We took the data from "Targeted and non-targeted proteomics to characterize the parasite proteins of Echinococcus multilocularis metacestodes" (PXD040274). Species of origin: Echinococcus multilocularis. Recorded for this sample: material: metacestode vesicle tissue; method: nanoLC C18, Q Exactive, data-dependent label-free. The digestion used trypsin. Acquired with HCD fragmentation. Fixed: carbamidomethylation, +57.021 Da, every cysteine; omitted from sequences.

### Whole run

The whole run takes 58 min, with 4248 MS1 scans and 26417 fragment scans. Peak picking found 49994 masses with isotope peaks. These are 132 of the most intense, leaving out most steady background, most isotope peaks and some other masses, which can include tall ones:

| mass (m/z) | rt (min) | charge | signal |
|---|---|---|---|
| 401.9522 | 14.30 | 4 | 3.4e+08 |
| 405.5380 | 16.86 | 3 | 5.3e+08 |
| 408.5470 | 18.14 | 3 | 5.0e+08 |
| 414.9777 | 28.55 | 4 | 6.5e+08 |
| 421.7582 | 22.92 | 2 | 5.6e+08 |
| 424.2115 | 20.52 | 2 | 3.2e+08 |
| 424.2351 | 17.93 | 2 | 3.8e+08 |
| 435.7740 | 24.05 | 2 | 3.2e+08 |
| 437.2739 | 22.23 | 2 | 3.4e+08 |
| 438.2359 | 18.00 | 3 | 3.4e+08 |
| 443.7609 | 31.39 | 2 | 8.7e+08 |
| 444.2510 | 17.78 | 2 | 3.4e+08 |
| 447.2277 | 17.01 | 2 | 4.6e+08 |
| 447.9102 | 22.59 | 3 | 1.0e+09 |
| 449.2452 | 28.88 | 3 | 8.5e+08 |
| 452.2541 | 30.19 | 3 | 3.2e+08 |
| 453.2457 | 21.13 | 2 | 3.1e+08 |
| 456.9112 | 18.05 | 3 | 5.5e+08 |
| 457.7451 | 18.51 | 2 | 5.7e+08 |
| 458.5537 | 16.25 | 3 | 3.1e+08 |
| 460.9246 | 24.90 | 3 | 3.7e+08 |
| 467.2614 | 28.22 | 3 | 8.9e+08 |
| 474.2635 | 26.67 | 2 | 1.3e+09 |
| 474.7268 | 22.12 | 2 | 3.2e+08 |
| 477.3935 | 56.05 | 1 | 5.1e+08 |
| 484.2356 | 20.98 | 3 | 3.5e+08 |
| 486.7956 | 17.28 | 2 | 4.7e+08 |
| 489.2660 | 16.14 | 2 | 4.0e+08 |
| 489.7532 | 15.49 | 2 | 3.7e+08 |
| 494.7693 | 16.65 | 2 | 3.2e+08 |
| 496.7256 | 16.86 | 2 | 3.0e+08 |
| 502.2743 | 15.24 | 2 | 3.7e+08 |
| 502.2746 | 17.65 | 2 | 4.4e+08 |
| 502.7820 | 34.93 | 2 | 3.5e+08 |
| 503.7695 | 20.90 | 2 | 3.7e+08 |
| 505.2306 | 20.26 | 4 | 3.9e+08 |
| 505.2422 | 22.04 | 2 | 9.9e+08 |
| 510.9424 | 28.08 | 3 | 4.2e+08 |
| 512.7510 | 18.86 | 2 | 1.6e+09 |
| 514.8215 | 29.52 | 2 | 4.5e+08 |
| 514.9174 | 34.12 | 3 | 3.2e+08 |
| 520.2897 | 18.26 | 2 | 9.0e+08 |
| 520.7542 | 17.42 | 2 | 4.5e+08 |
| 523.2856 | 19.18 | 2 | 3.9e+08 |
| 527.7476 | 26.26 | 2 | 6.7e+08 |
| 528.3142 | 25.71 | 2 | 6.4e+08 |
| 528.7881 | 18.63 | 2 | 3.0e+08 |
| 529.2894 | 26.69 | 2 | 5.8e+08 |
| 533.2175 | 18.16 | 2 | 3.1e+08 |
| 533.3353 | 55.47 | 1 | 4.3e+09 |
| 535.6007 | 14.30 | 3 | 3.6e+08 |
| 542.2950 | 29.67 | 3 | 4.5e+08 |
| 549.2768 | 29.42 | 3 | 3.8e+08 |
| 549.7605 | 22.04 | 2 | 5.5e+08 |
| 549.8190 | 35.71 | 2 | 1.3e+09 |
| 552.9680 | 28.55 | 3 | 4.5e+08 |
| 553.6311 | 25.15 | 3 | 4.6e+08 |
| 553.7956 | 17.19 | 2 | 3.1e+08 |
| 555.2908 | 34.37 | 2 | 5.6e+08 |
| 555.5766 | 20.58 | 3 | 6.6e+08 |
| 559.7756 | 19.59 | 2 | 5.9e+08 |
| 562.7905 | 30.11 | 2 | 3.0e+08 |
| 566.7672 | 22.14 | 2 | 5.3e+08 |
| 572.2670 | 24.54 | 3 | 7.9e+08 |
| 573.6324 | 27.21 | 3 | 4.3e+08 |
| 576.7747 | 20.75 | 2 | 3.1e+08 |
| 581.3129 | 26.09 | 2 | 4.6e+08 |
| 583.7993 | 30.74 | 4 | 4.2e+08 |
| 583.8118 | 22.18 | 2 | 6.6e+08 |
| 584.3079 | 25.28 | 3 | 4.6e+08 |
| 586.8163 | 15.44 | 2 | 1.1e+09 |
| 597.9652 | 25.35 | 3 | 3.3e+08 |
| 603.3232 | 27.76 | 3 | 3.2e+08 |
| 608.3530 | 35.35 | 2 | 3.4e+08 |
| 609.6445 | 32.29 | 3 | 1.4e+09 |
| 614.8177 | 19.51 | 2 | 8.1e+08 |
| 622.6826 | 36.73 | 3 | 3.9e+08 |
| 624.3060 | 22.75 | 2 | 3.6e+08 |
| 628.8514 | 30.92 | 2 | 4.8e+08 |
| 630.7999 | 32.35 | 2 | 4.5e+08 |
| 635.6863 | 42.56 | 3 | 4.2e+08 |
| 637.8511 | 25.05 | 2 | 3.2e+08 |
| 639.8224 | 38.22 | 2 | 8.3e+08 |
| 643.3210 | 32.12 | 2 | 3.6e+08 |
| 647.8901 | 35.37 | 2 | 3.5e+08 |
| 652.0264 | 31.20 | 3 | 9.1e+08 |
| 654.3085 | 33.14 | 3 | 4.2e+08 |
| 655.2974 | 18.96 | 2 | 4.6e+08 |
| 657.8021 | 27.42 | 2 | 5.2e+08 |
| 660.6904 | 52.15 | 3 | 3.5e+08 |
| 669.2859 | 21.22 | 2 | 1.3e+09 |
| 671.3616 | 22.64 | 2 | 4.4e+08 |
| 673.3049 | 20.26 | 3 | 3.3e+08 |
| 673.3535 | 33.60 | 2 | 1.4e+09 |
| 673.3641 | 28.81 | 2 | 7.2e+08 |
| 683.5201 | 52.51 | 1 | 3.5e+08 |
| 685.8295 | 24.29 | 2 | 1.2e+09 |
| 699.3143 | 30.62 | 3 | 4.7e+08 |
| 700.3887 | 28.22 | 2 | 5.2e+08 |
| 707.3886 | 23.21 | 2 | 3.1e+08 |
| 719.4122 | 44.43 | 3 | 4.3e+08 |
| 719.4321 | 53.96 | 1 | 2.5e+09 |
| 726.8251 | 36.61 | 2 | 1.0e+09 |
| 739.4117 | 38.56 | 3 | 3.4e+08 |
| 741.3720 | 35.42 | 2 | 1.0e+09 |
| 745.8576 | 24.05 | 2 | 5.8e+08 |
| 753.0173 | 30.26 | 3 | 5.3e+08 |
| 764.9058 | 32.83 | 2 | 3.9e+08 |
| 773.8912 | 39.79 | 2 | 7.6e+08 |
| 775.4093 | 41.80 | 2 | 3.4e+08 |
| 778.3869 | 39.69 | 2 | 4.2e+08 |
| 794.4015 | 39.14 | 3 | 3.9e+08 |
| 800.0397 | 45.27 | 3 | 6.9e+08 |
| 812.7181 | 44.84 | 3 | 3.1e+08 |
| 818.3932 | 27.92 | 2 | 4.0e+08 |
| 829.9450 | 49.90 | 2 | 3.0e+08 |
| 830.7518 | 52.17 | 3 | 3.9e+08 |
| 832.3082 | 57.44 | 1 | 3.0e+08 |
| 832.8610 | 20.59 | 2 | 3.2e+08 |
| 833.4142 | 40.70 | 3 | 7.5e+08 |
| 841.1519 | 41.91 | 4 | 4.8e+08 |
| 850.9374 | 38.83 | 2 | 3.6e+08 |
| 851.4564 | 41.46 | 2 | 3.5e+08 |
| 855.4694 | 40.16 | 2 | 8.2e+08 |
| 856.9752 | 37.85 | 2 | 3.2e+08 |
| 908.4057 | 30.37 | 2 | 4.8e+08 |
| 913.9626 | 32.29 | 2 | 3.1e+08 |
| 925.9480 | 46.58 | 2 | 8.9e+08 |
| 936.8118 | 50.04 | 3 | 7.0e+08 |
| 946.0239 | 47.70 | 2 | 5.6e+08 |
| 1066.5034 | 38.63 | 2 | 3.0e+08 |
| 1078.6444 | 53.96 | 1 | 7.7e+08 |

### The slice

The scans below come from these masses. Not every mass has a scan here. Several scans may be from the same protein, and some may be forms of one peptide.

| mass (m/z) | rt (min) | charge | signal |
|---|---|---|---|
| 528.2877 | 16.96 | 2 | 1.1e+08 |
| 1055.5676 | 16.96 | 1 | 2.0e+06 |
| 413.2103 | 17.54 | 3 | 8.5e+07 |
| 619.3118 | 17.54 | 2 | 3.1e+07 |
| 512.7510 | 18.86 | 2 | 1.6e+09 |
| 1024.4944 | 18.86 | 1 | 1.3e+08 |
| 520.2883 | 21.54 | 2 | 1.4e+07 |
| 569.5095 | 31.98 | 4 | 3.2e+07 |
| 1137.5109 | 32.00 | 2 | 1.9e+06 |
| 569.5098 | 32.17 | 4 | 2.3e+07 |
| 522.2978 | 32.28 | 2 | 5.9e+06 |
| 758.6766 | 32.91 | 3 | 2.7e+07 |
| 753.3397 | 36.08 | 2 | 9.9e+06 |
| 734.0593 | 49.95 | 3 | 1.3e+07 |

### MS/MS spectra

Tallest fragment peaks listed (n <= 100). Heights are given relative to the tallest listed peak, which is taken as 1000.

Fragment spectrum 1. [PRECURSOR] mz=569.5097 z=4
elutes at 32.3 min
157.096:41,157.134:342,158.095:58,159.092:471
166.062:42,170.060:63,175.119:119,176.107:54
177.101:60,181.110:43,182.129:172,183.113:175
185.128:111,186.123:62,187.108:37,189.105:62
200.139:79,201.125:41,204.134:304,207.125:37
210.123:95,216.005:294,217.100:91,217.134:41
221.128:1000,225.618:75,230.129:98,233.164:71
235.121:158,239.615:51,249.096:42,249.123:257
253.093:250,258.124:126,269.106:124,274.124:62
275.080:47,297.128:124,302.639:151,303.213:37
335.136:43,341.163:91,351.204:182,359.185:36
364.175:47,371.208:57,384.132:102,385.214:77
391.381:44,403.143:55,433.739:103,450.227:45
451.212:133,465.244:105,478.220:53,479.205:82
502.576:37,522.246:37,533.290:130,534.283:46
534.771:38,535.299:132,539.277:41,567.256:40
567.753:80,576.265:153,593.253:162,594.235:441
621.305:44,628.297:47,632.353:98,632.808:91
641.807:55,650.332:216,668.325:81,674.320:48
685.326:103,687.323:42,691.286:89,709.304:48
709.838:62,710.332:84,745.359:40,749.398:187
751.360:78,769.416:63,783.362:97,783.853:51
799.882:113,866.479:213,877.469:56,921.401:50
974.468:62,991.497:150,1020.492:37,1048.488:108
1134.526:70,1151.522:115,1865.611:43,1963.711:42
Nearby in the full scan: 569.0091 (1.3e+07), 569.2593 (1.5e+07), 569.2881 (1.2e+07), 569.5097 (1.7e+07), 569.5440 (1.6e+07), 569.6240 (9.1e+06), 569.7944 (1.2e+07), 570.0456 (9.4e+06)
Ions assigned: 204.134 y2 +GK; 351.204 y3 +F; 176.107 y3++; 465.244 y4 +N; 628.297 y5 +Y; 685.326 y6 +G; 674.320 y11++; 709.838 y12++ +A; 783.362 y13++ +M[Oxidation]; 186.123 y2-H2O; 187.108 y2-NH3; 522.246 y9-NH3++; 751.360 y13-CH4SO++; 210.123 b2-H2O; 341.163 b3-H2O; 478.220 b4-H2O; 479.205 b4-NH3; 239.615 b4-H2O++; 593.253 b5-H2O; 594.235 b5-NH3; 297.128 b5-H2O++; 691.286 b6-NH3; 200.139 a2; 335.136 int GYN; 359.185 int AMR; 384.132 int MHD
Candidates, best first:
#1 QVMHDPM[Oxidation]AMRPFMGYNFGK isolated at M+2 | 0.90

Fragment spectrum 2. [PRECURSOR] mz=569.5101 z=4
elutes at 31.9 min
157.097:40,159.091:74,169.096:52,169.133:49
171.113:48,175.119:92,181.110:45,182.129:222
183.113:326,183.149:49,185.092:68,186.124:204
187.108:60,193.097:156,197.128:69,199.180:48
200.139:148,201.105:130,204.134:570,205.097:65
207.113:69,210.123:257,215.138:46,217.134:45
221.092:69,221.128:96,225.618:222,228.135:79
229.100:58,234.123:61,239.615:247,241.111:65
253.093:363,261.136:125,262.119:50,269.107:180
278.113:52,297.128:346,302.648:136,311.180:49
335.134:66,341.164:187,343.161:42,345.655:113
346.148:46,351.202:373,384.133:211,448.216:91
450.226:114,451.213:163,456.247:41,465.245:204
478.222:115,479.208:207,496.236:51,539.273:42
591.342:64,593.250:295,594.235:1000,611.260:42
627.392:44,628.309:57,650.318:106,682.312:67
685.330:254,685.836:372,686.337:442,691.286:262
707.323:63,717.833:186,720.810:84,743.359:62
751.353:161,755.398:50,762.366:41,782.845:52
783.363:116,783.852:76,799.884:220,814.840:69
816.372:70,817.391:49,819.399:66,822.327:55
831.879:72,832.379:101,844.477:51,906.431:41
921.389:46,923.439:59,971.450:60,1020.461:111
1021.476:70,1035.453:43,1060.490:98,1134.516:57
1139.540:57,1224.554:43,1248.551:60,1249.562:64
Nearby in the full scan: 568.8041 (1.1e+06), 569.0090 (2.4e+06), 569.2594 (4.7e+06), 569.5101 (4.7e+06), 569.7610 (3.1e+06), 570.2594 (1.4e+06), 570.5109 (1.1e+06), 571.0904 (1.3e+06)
Ions assigned: 204.134 y2 +GK; 351.202 y3 +F; 465.245 y4 +N; 628.309 y5 +Y; 685.330 y6 +G; 816.372 y7 +M; 1060.490 y9 +PF; 682.312 y11++ +M[Oxidation]R; 717.833 y12++ +A; 783.363 y13++ +M; 831.879 y14++ +P; 228.135 b2 +QV; 496.236 b4 +MH; 611.260 b5 +D; 1035.453 b17++; 186.124 y2-H2O; 187.108 y2-NH3; 448.216 y4-NH3; 650.318 y11-CH4SO++; 685.836 y12-CH4SO++; 751.353 y13-CH4SO++; 799.884 y14-CH4SO++; 210.123 b2-H2O; 341.164 b3-H2O; 478.222 b4-H2O; 479.208 b4-NH3; 239.615 b4-H2O++; 593.250 b5-H2O; 594.235 b5-NH3; 297.128 b5-H2O++; 691.286 b6-NH3; 345.655 b6-H2O++; 346.148 b6-NH3++; 822.327 b7-NH3; 720.810 b12-NH3++; 814.840 b14-NH3++; 200.139 a2; 193.097 int GY-CO; 201.105 int PM-CO; 205.097 int FG; 221.092 int GY; 229.100 int PM; 234.123 int NF-CO; 241.111 int MH-CO; 253.093 int HD; 262.119 int NF; 269.107 int MH; 278.113 int YN; 335.134 int GYN; 384.133 int MHD; 686.337 y12-CH4SO++ isotope; 832.379 y14++ isotope
Candidates, best first:
#1 QVMHDPMAM[Oxidation]RPFMGYNFGK isolated at M+2 | 0.95

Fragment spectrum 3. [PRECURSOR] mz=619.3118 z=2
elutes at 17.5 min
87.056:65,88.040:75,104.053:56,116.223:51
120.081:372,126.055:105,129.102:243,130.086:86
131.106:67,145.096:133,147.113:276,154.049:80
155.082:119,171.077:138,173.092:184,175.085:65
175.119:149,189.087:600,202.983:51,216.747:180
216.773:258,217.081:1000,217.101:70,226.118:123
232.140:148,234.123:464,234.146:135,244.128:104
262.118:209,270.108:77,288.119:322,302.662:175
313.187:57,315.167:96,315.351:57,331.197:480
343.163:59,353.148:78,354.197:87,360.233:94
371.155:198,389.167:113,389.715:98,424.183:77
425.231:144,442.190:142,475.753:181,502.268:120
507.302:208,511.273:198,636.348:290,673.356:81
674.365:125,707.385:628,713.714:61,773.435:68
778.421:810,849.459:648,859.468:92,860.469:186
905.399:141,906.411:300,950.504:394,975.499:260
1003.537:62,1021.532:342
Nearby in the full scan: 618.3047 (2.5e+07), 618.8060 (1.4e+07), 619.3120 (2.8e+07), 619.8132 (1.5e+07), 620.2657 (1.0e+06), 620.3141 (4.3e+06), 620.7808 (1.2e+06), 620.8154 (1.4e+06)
Ions assigned: 175.119 y1 +R; 232.140 y2 +G; 360.233 y3 +K; 507.302 y4 +F; 636.348 y5 +E; 707.385 y6 +A; 354.197 y6++; 778.421 y7 +A; 389.715 y7++; 849.459 y8 +A; 425.231 y8++; 950.504 y9 +T; 475.753 y9++; 1021.532 y10 +A; 511.273 y10++; 217.081 b2 +SE; 288.119 b3 +A; 389.167 b4 +T; 1003.537 y10-H2O; 502.268 y10-H2O++; 270.108 b3-H2O; 371.155 b4-H2O; 442.190 b5-H2O; 189.087 a2; 145.096 int AT-CO; 155.082 int AT-H2O; 173.092 int AT; 226.118 int ATA-H2O; 244.128 int ATA; 315.167 int ATAA; 343.163 int AAAE; 120.081 Imm-F
Candidates, best first:
#1 SEATAAAEFKGR | 0.99

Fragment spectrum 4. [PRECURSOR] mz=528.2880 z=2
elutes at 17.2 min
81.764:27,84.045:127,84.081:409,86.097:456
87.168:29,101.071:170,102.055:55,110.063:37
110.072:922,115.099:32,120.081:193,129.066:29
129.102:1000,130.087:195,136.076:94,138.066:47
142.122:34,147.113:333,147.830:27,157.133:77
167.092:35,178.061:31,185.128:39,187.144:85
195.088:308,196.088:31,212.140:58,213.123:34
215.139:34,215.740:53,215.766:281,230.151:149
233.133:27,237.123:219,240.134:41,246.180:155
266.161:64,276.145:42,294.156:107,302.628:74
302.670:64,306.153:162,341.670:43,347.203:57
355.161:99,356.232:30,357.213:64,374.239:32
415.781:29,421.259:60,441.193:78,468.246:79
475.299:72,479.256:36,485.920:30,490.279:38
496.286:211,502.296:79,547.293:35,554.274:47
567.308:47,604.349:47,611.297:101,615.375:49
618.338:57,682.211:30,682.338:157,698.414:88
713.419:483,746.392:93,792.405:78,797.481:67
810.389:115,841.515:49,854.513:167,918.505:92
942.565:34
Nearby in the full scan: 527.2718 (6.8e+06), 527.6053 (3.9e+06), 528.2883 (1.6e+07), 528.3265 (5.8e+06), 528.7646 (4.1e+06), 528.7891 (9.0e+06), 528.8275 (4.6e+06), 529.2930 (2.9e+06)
Ions assigned: 147.113 y1 +K; 246.180 y2 +V; 374.239 y3 +Q; 502.296 y5 +GA; 615.375 y6 +I; 918.505 y9 +GVM[Oxidation]; 195.088 b2 +HG; 294.156 b3 +V; 441.193 b4 +M[Oxidation]; 554.274 b5 +I; 611.297 b6 +G; 306.153 b6++; 682.338 b7 +A; 341.670 b7++; 810.389 b8 +Q; 129.102 y1-H2O; 130.087 y1-NH3; 357.213 y3-NH3; 698.414 y7-CH4SO; 797.481 y8-CH4SO; 854.513 y9-CH4SO; 276.145 b3-H2O; 490.279 b5-CH4SO; 618.338 b7-CH4SO; 746.392 b8-CH4SO; 167.092 a2; 266.161 a3; 496.286 precursor-CH4SO++; 84.045 Imm-Q-NH3; 84.081 Imm-K-NH3; 86.097 Imm-L/I; 101.071 Imm-Q; 110.072 Imm-H
Candidates, best first:
#1 HGVM[Oxidation]IGAQVK | 0.99

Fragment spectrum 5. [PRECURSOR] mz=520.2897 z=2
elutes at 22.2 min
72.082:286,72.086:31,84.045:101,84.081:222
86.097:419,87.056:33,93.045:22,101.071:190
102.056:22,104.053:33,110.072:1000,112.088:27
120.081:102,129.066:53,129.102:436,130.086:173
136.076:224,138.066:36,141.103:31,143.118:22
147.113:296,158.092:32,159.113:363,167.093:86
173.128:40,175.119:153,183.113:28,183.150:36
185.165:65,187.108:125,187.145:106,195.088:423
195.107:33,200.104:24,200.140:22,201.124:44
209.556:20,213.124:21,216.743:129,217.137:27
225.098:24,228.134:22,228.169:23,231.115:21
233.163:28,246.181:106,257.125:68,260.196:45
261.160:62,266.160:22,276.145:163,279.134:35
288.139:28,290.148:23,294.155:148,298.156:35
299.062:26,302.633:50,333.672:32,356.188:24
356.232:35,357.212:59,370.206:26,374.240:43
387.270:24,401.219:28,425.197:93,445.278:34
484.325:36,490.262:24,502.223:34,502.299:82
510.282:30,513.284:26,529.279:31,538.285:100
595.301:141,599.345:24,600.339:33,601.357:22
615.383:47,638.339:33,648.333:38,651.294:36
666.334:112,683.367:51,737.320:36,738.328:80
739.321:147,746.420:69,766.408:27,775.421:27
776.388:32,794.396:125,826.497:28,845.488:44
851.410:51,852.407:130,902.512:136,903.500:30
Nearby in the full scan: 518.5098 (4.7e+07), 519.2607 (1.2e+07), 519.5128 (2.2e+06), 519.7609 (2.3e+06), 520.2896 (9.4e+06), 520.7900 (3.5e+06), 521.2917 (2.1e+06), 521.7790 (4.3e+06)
Relative to scan 4, the neutral mass is about 16.00 Da lighter. Shared peaks include scan 4's b2, b3, y1, y2, y3, y5 and y6. Moved by the same mass, divided by the ion's charge: scan 4's b4 to 425.197, b5 to 538.285, b6 to 595.301, b6++ to 298.156, b7 to 666.334.
Ions assigned: 147.113 y1 +K; 246.181 y2 +V; 374.240 y3 +Q; 445.278 y4 +A; 502.299 y5 +G; 615.383 y6 +I; 746.420 y7 +M; 845.488 y8 +V; 902.512 y9 +G; 195.088 b2 +HG; 294.155 b3 +V; 425.197 b4 +M; 538.285 b5 +I; 595.301 b6 +G; 298.156 b6++; 666.334 b7 +A; 333.672 b7++; 794.396 b8 +Q; 129.102 y1-H2O; 130.086 y1-NH3; 228.169 y2-H2O; 357.212 y3-NH3; 276.145 b3-H2O; 648.333 b7-H2O; 776.388 b8-H2O; 167.093 a2; 266.160 a3; 510.282 a5; 766.408 a8; 129.066 int GA; 200.104 int AQ; 200.140 int QV-CO; 228.134 int QV; 231.115 int VM; 257.125 int GAQ; 288.139 int GVM; 370.206 int IGAQ; 401.219 int GVMI; 72.082 Imm-V; 84.045 Imm-Q-NH3; 84.081 Imm-K-NH3; 86.097 Imm-L/I; 101.071 Imm-Q; 104.053 Imm-M; 110.072 Imm-H
Candidates, best first:
#1 HGVMIGAQVK | 0.99

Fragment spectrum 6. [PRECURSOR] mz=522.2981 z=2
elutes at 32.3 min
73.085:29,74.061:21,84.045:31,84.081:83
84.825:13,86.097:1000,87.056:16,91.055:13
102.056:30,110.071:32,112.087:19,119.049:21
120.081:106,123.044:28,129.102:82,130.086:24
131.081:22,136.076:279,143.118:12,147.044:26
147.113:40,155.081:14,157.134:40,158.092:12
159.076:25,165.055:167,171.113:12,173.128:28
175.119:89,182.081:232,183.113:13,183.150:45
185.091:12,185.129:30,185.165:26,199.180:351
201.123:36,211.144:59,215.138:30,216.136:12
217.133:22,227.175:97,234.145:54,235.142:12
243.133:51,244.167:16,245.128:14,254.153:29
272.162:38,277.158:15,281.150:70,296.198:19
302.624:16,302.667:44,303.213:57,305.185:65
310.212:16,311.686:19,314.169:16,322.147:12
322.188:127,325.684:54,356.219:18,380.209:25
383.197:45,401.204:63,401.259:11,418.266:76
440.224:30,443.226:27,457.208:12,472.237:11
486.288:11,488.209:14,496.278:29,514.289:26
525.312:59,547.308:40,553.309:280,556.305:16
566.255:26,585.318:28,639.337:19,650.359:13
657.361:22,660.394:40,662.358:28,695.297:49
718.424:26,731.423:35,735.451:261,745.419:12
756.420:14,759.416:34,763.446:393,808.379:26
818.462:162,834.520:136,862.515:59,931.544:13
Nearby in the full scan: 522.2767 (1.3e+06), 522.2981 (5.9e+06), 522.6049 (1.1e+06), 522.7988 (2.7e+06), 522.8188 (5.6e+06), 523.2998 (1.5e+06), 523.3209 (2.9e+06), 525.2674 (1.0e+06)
Ions assigned: 182.081 y1 +Y; 281.150 y2 +V; 440.224 b4; 553.309 b5 +I; 277.158 b5++; 650.359 b6 +P; 325.684 b6++; 763.446 b7 +L; 862.515 b8 +V; 525.312 a5; 735.451 a7; 834.520 a8; 310.212 int PLV; 84.045 Imm-E-H2O; 86.097 Imm-L/I; 102.056 Imm-E; 112.087 Imm-R-NH3; 136.076 Imm-Y
Candidates, best first:
#1 RPEGIPLVY | 0.98

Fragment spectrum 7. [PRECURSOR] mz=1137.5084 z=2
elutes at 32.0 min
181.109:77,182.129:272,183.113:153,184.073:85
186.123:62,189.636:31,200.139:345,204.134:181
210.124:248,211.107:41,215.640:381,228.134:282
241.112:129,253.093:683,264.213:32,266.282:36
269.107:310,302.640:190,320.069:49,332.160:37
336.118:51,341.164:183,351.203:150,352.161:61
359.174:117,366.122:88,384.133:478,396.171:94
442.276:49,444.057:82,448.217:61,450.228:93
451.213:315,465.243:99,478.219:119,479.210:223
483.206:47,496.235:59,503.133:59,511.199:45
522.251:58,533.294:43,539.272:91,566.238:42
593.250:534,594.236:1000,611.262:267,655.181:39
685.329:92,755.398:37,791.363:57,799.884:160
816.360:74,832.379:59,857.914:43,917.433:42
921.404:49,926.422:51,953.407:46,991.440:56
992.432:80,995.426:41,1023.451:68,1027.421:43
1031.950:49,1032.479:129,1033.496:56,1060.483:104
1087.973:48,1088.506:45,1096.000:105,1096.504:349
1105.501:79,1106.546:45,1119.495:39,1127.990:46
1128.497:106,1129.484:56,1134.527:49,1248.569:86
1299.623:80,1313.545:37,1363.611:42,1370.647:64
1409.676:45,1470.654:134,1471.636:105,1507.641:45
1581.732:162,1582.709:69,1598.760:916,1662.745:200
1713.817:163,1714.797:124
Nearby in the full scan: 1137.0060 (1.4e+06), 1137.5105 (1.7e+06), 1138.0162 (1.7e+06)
Ions assigned: 204.134 y2 +GK; 351.203 y3 +F; 465.243 y4 +N; 685.329 y6 +GY; 816.360 y7 +M; 1060.483 y9 +PF; 1363.611 y11 +M[Oxidation]R; 1662.745 y14 +PMA; 1023.451 y17++ +MHD; 228.134 b2 +QV; 359.174 b3 +M; 496.235 b4 +H; 611.262 b5 +D; 186.123 y2-H2O; 448.217 y4-NH3; 1299.623 y11-CH4SO; 1598.760 y14-CH4SO; 991.440 y17-CH4SO++; 210.124 b2-H2O; 211.107 b2-NH3; 341.164 b3-H2O; 478.219 b4-H2O; 479.210 b4-NH3; 593.250 b5-H2O; 594.236 b5-NH3; 953.407 b16-NH3++; 200.139 a2; 1127.990 precursor-H2O++; 1128.497 precursor-NH3++; 384.133 int MHD
Candidates, best first:
#1 QVMHDPMAM[Oxidation]RPFMGYNFGK isolated at M+1 | 0.85
#2 QVMHDPM[Oxidation]AMRPFMGYNFGK isolated at M+1 | 0.10
The fragments leave the site open.

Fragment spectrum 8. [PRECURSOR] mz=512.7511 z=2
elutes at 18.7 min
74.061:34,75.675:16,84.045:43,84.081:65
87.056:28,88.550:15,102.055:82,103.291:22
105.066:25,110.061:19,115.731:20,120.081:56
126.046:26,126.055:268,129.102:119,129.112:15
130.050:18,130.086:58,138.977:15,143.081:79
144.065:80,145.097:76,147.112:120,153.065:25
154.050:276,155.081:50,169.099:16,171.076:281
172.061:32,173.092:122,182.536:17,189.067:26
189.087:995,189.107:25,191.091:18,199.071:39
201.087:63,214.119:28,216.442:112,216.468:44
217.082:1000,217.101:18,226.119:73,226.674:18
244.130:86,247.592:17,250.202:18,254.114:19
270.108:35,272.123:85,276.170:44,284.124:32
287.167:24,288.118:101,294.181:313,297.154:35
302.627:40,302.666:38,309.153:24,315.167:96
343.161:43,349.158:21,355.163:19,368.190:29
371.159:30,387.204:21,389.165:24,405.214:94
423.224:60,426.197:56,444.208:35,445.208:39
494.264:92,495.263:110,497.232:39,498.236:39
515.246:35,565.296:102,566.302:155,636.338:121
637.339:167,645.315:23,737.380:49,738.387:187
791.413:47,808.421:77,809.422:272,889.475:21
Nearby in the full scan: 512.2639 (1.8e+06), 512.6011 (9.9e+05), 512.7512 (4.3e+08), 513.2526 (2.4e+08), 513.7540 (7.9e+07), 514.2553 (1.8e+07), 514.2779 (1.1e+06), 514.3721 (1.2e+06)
Relative to scan 3, the neutral mass is about 213.12 Da lighter. Shared peaks include scan 3's b2, b3 and b4. Moved by the same mass: scan 3's y3 to 147.112 (y1 here), y4 to 294.181 (y2 here), y5 to 423.224 (y3 here), y6 to 494.264 (y4 here), y7 to 565.296 (y5 here).
Ions assigned: 147.112 y1 +K; 294.181 y2 +F; 423.224 y3 +E; 494.264 y4 +A; 565.296 y5 +A; 636.338 y6 +A; 737.380 y7 +T; 808.421 y8 +A; 217.082 b2 +SE; 288.118 b3 +A; 389.165 b4 +T; 129.102 y1-H2O; 130.086 y1-NH3; 276.170 y2-H2O; 405.214 y3-H2O; 199.071 b2-H2O; 270.108 b3-H2O; 371.159 b4-H2O; 189.087 a2; 143.081 int AA; 145.097 int AT-CO; 155.081 int AT-H2O; 173.092 int AT; 201.087 int EA; 214.119 int AAA; 226.119 int ATA-H2O; 244.130 int ATA; 254.114 int AAE-H2O; 272.123 int AAE; 315.167 int ATAA; 343.161 int AAAE; 74.061 Imm-T; 84.045 Imm-E-H2O; 84.081 Imm-K-NH3; 102.055 Imm-E; 120.081 Imm-F
Candidates, best first:
#1 SEATAAAEFK | 0.99

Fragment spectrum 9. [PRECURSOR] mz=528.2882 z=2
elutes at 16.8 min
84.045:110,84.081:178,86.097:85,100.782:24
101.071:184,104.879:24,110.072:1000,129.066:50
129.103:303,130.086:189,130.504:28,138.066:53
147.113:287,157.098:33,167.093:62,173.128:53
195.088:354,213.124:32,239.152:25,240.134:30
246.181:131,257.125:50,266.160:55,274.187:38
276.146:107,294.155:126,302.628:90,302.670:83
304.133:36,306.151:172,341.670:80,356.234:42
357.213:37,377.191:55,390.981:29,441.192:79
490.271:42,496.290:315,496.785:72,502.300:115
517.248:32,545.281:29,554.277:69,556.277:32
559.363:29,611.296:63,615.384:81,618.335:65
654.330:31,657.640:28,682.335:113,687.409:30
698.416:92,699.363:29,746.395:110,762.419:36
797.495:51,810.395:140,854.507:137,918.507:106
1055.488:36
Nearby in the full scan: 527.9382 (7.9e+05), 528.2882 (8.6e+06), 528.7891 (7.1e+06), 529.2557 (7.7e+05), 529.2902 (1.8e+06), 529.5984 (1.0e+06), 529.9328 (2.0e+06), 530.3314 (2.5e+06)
Same precursor as scan 4 and at about the same time. Recurring here: that scan's b7, b7++, b8, y1, y2, y5, y6 and y9.
Ions assigned: 147.113 y1 +K; 246.181 y2 +V; 502.300 y5 +GAQ; 615.384 y6 +I; 762.419 y7 +M[Oxidation]; 918.507 y9 +GV; 195.088 b2 +HG; 294.155 b3 +V; 441.192 b4 +M[Oxidation]; 554.277 b5 +I; 611.296 b6 +G; 306.151 b6++; 682.335 b7 +A; 341.670 b7++; 810.395 b8 +Q; 129.103 y1-H2O; 130.086 y1-NH3; 357.213 y3-NH3; 698.416 y7-CH4SO; 854.507 y9-CH4SO; 276.146 b3-H2O; 377.191 b4-CH4SO; 618.335 b7-CH4SO; 746.395 b8-CH4SO; 167.093 a2; 266.160 a3; 496.290 precursor-CH4SO++; 129.066 int GA; 157.098 int GV; 257.125 int GAQ; 304.133 int GVM[Oxidation]; 84.045 Imm-Q-NH3; 84.081 Imm-K-NH3; 86.097 Imm-L/I; 101.071 Imm-Q; 110.072 Imm-H
Candidates, best first:
#1 HGVM[Oxidation]IGAQVK | 0.99

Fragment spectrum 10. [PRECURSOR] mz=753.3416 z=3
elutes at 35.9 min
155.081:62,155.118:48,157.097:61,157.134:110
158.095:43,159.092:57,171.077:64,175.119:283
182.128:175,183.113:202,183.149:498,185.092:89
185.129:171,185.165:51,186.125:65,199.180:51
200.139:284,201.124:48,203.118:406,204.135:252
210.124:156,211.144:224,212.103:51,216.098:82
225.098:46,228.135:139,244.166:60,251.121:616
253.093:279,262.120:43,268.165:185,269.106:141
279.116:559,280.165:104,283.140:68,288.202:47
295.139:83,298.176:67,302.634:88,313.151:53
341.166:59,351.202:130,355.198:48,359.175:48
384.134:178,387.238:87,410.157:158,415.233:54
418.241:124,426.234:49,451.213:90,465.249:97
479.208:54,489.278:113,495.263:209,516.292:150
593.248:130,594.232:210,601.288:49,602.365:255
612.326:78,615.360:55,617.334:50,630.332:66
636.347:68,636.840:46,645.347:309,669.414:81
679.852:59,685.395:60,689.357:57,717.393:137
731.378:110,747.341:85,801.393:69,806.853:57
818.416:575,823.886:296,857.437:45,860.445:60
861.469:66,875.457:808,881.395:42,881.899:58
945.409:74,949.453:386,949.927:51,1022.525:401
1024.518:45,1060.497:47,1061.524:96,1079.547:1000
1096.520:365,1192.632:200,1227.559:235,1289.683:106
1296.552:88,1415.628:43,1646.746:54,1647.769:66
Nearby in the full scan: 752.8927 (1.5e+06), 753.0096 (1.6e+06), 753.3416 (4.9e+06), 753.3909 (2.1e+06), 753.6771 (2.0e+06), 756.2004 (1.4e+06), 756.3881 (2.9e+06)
Ions assigned: 204.135 y2 +GK; 351.202 y3 +F; 465.249 y4 +N; 1060.497 y9; 1646.746 y14; 823.886 y14++; 881.395 y15++ +D; 949.927 y16++ +H; 228.135 b2 +QV; 359.175 b3 +M; 186.125 y2-H2O; 210.124 b2-H2O; 341.166 b3-H2O; 479.208 b4-NH3; 593.248 b5-H2O; 594.232 b5-NH3; 806.853 b14-NH3++; 945.409 b16-NH3++; 200.139 a2; 747.341 precursor-NH3+++; 881.899 y15++ isotope
Candidates, best first:
#1 QVMHDPMAMRPFMGYNFGK isolated at M+1 | 0.90

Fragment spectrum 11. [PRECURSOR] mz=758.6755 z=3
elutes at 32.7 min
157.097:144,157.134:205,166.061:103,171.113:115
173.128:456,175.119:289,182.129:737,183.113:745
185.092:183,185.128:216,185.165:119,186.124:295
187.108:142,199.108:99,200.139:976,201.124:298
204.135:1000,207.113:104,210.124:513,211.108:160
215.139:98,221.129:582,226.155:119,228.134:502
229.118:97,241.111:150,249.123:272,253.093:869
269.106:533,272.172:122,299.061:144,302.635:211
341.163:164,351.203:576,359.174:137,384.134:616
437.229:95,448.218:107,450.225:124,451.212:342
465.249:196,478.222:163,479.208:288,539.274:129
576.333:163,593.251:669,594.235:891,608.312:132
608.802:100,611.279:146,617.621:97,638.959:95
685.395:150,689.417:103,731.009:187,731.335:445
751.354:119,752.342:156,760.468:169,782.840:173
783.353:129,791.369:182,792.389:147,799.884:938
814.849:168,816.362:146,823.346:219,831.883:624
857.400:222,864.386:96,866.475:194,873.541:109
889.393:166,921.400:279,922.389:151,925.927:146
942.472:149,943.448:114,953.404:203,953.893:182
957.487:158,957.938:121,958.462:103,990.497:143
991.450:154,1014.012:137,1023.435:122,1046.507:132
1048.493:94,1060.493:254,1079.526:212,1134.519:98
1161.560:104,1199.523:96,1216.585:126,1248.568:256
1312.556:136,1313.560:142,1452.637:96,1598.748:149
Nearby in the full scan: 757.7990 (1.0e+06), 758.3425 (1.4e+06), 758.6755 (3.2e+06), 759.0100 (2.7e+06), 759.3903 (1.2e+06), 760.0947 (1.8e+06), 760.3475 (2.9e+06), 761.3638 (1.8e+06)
Ions assigned: 204.135 y2 +GK; 351.203 y3 +F; 465.249 y4 +N; 816.362 y7 +MGY; 1060.493 y9 +PF; 1216.585 y10 +R; 608.802 y10++; 783.353 y13++ +M[Oxidation]AM; 831.883 y14++ +P; 889.393 y15++ +D; 957.938 y16++ +H; 1023.435 y17++ +M; 228.134 b2 +QV; 359.174 b3 +M; 823.346 b14++; 186.124 y2-H2O; 187.108 y2-NH3; 448.218 y4-NH3; 611.279 y5-NH3; 751.354 y13-CH4SO++; 799.884 y14-CH4SO++; 857.400 y15-CH4SO++; 925.927 y16-CH4SO++; 991.450 y17-CH4SO++; 210.124 b2-H2O; 211.108 b2-NH3; 341.163 b3-H2O; 478.222 b4-H2O; 479.208 b4-NH3; 593.251 b5-H2O; 594.235 b5-NH3; 814.849 b14-NH3++; 953.404 b16-NH3++; 200.139 a2; 752.342 precursor-H2O+++; 384.134 int MHD
Candidates, best first:
#1 QVMHDPM[Oxidation]AMRPFMGYNFGK isolated at M+1 | 0.55
#2 QVMHDPMAM[Oxidation]RPFMGYNFGK isolated at M+1 | 0.40
The fragments leave the site open.

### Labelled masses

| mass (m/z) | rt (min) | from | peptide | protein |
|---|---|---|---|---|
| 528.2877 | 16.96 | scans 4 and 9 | HGVM[Oxidation]IGAQVK | phosphoenolpyruvate carboxykinase (GTP) (I3NX80) |
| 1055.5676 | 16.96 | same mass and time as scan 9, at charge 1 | HGVM[Oxidation]IGAQVK | phosphoenolpyruvate carboxykinase (GTP) (I3NX80) |
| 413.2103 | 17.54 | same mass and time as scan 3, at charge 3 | SEATAAAEFKGR | phosphoenolpyruvate carboxykinase (GTP) (I3NX80) |
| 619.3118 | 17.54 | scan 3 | SEATAAAEFKGR | phosphoenolpyruvate carboxykinase (GTP) (I3NX80) |
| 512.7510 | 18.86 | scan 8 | SEATAAAEFK | phosphoenolpyruvate carboxykinase (GTP) (I3NX80) |
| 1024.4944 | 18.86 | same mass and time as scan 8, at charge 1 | SEATAAAEFK | phosphoenolpyruvate carboxykinase (GTP) (I3NX80) |
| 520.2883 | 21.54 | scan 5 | HGVMIGAQVK | phosphoenolpyruvate carboxykinase (GTP) (I3NX80) |
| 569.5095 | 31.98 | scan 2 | QVMHDPMAM[Oxidation]RPFMGYNFGK isolated at M+2 | phosphoenolpyruvate carboxykinase (GTP) (I3NX80) |
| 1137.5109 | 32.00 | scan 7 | QVMHDPMAM[Oxidation]RPFMGYNFGK isolated at M+1 (site uncertain) | phosphoenolpyruvate carboxykinase (GTP) (I3NX80) |
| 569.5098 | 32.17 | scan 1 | QVMHDPM[Oxidation]AMRPFMGYNFGK isolated at M+2 | phosphoenolpyruvate carboxykinase (GTP) (I3NX80) |
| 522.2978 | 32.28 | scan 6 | RPEGIPLVY | phosphoenolpyruvate carboxykinase (GTP) (I3NX80) |
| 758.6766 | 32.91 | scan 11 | QVMHDPM[Oxidation]AMRPFMGYNFGK isolated at M+1 (site uncertain) | phosphoenolpyruvate carboxykinase (GTP) (I3NX80) |
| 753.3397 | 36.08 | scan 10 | QVMHDPMAMRPFMGYNFGK isolated at M+1 | phosphoenolpyruvate carboxykinase (GTP) (I3NX80) |
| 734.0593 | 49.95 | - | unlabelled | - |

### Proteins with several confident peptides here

- Scans 1, 2, 3, 4, 5, 6, 7, 8, 9, 10 and 11: 5 peptides of phosphoenolpyruvate carboxykinase (GTP) (I3NX80). These scans cover residues 461-469 and 476-516 of its 644 residues.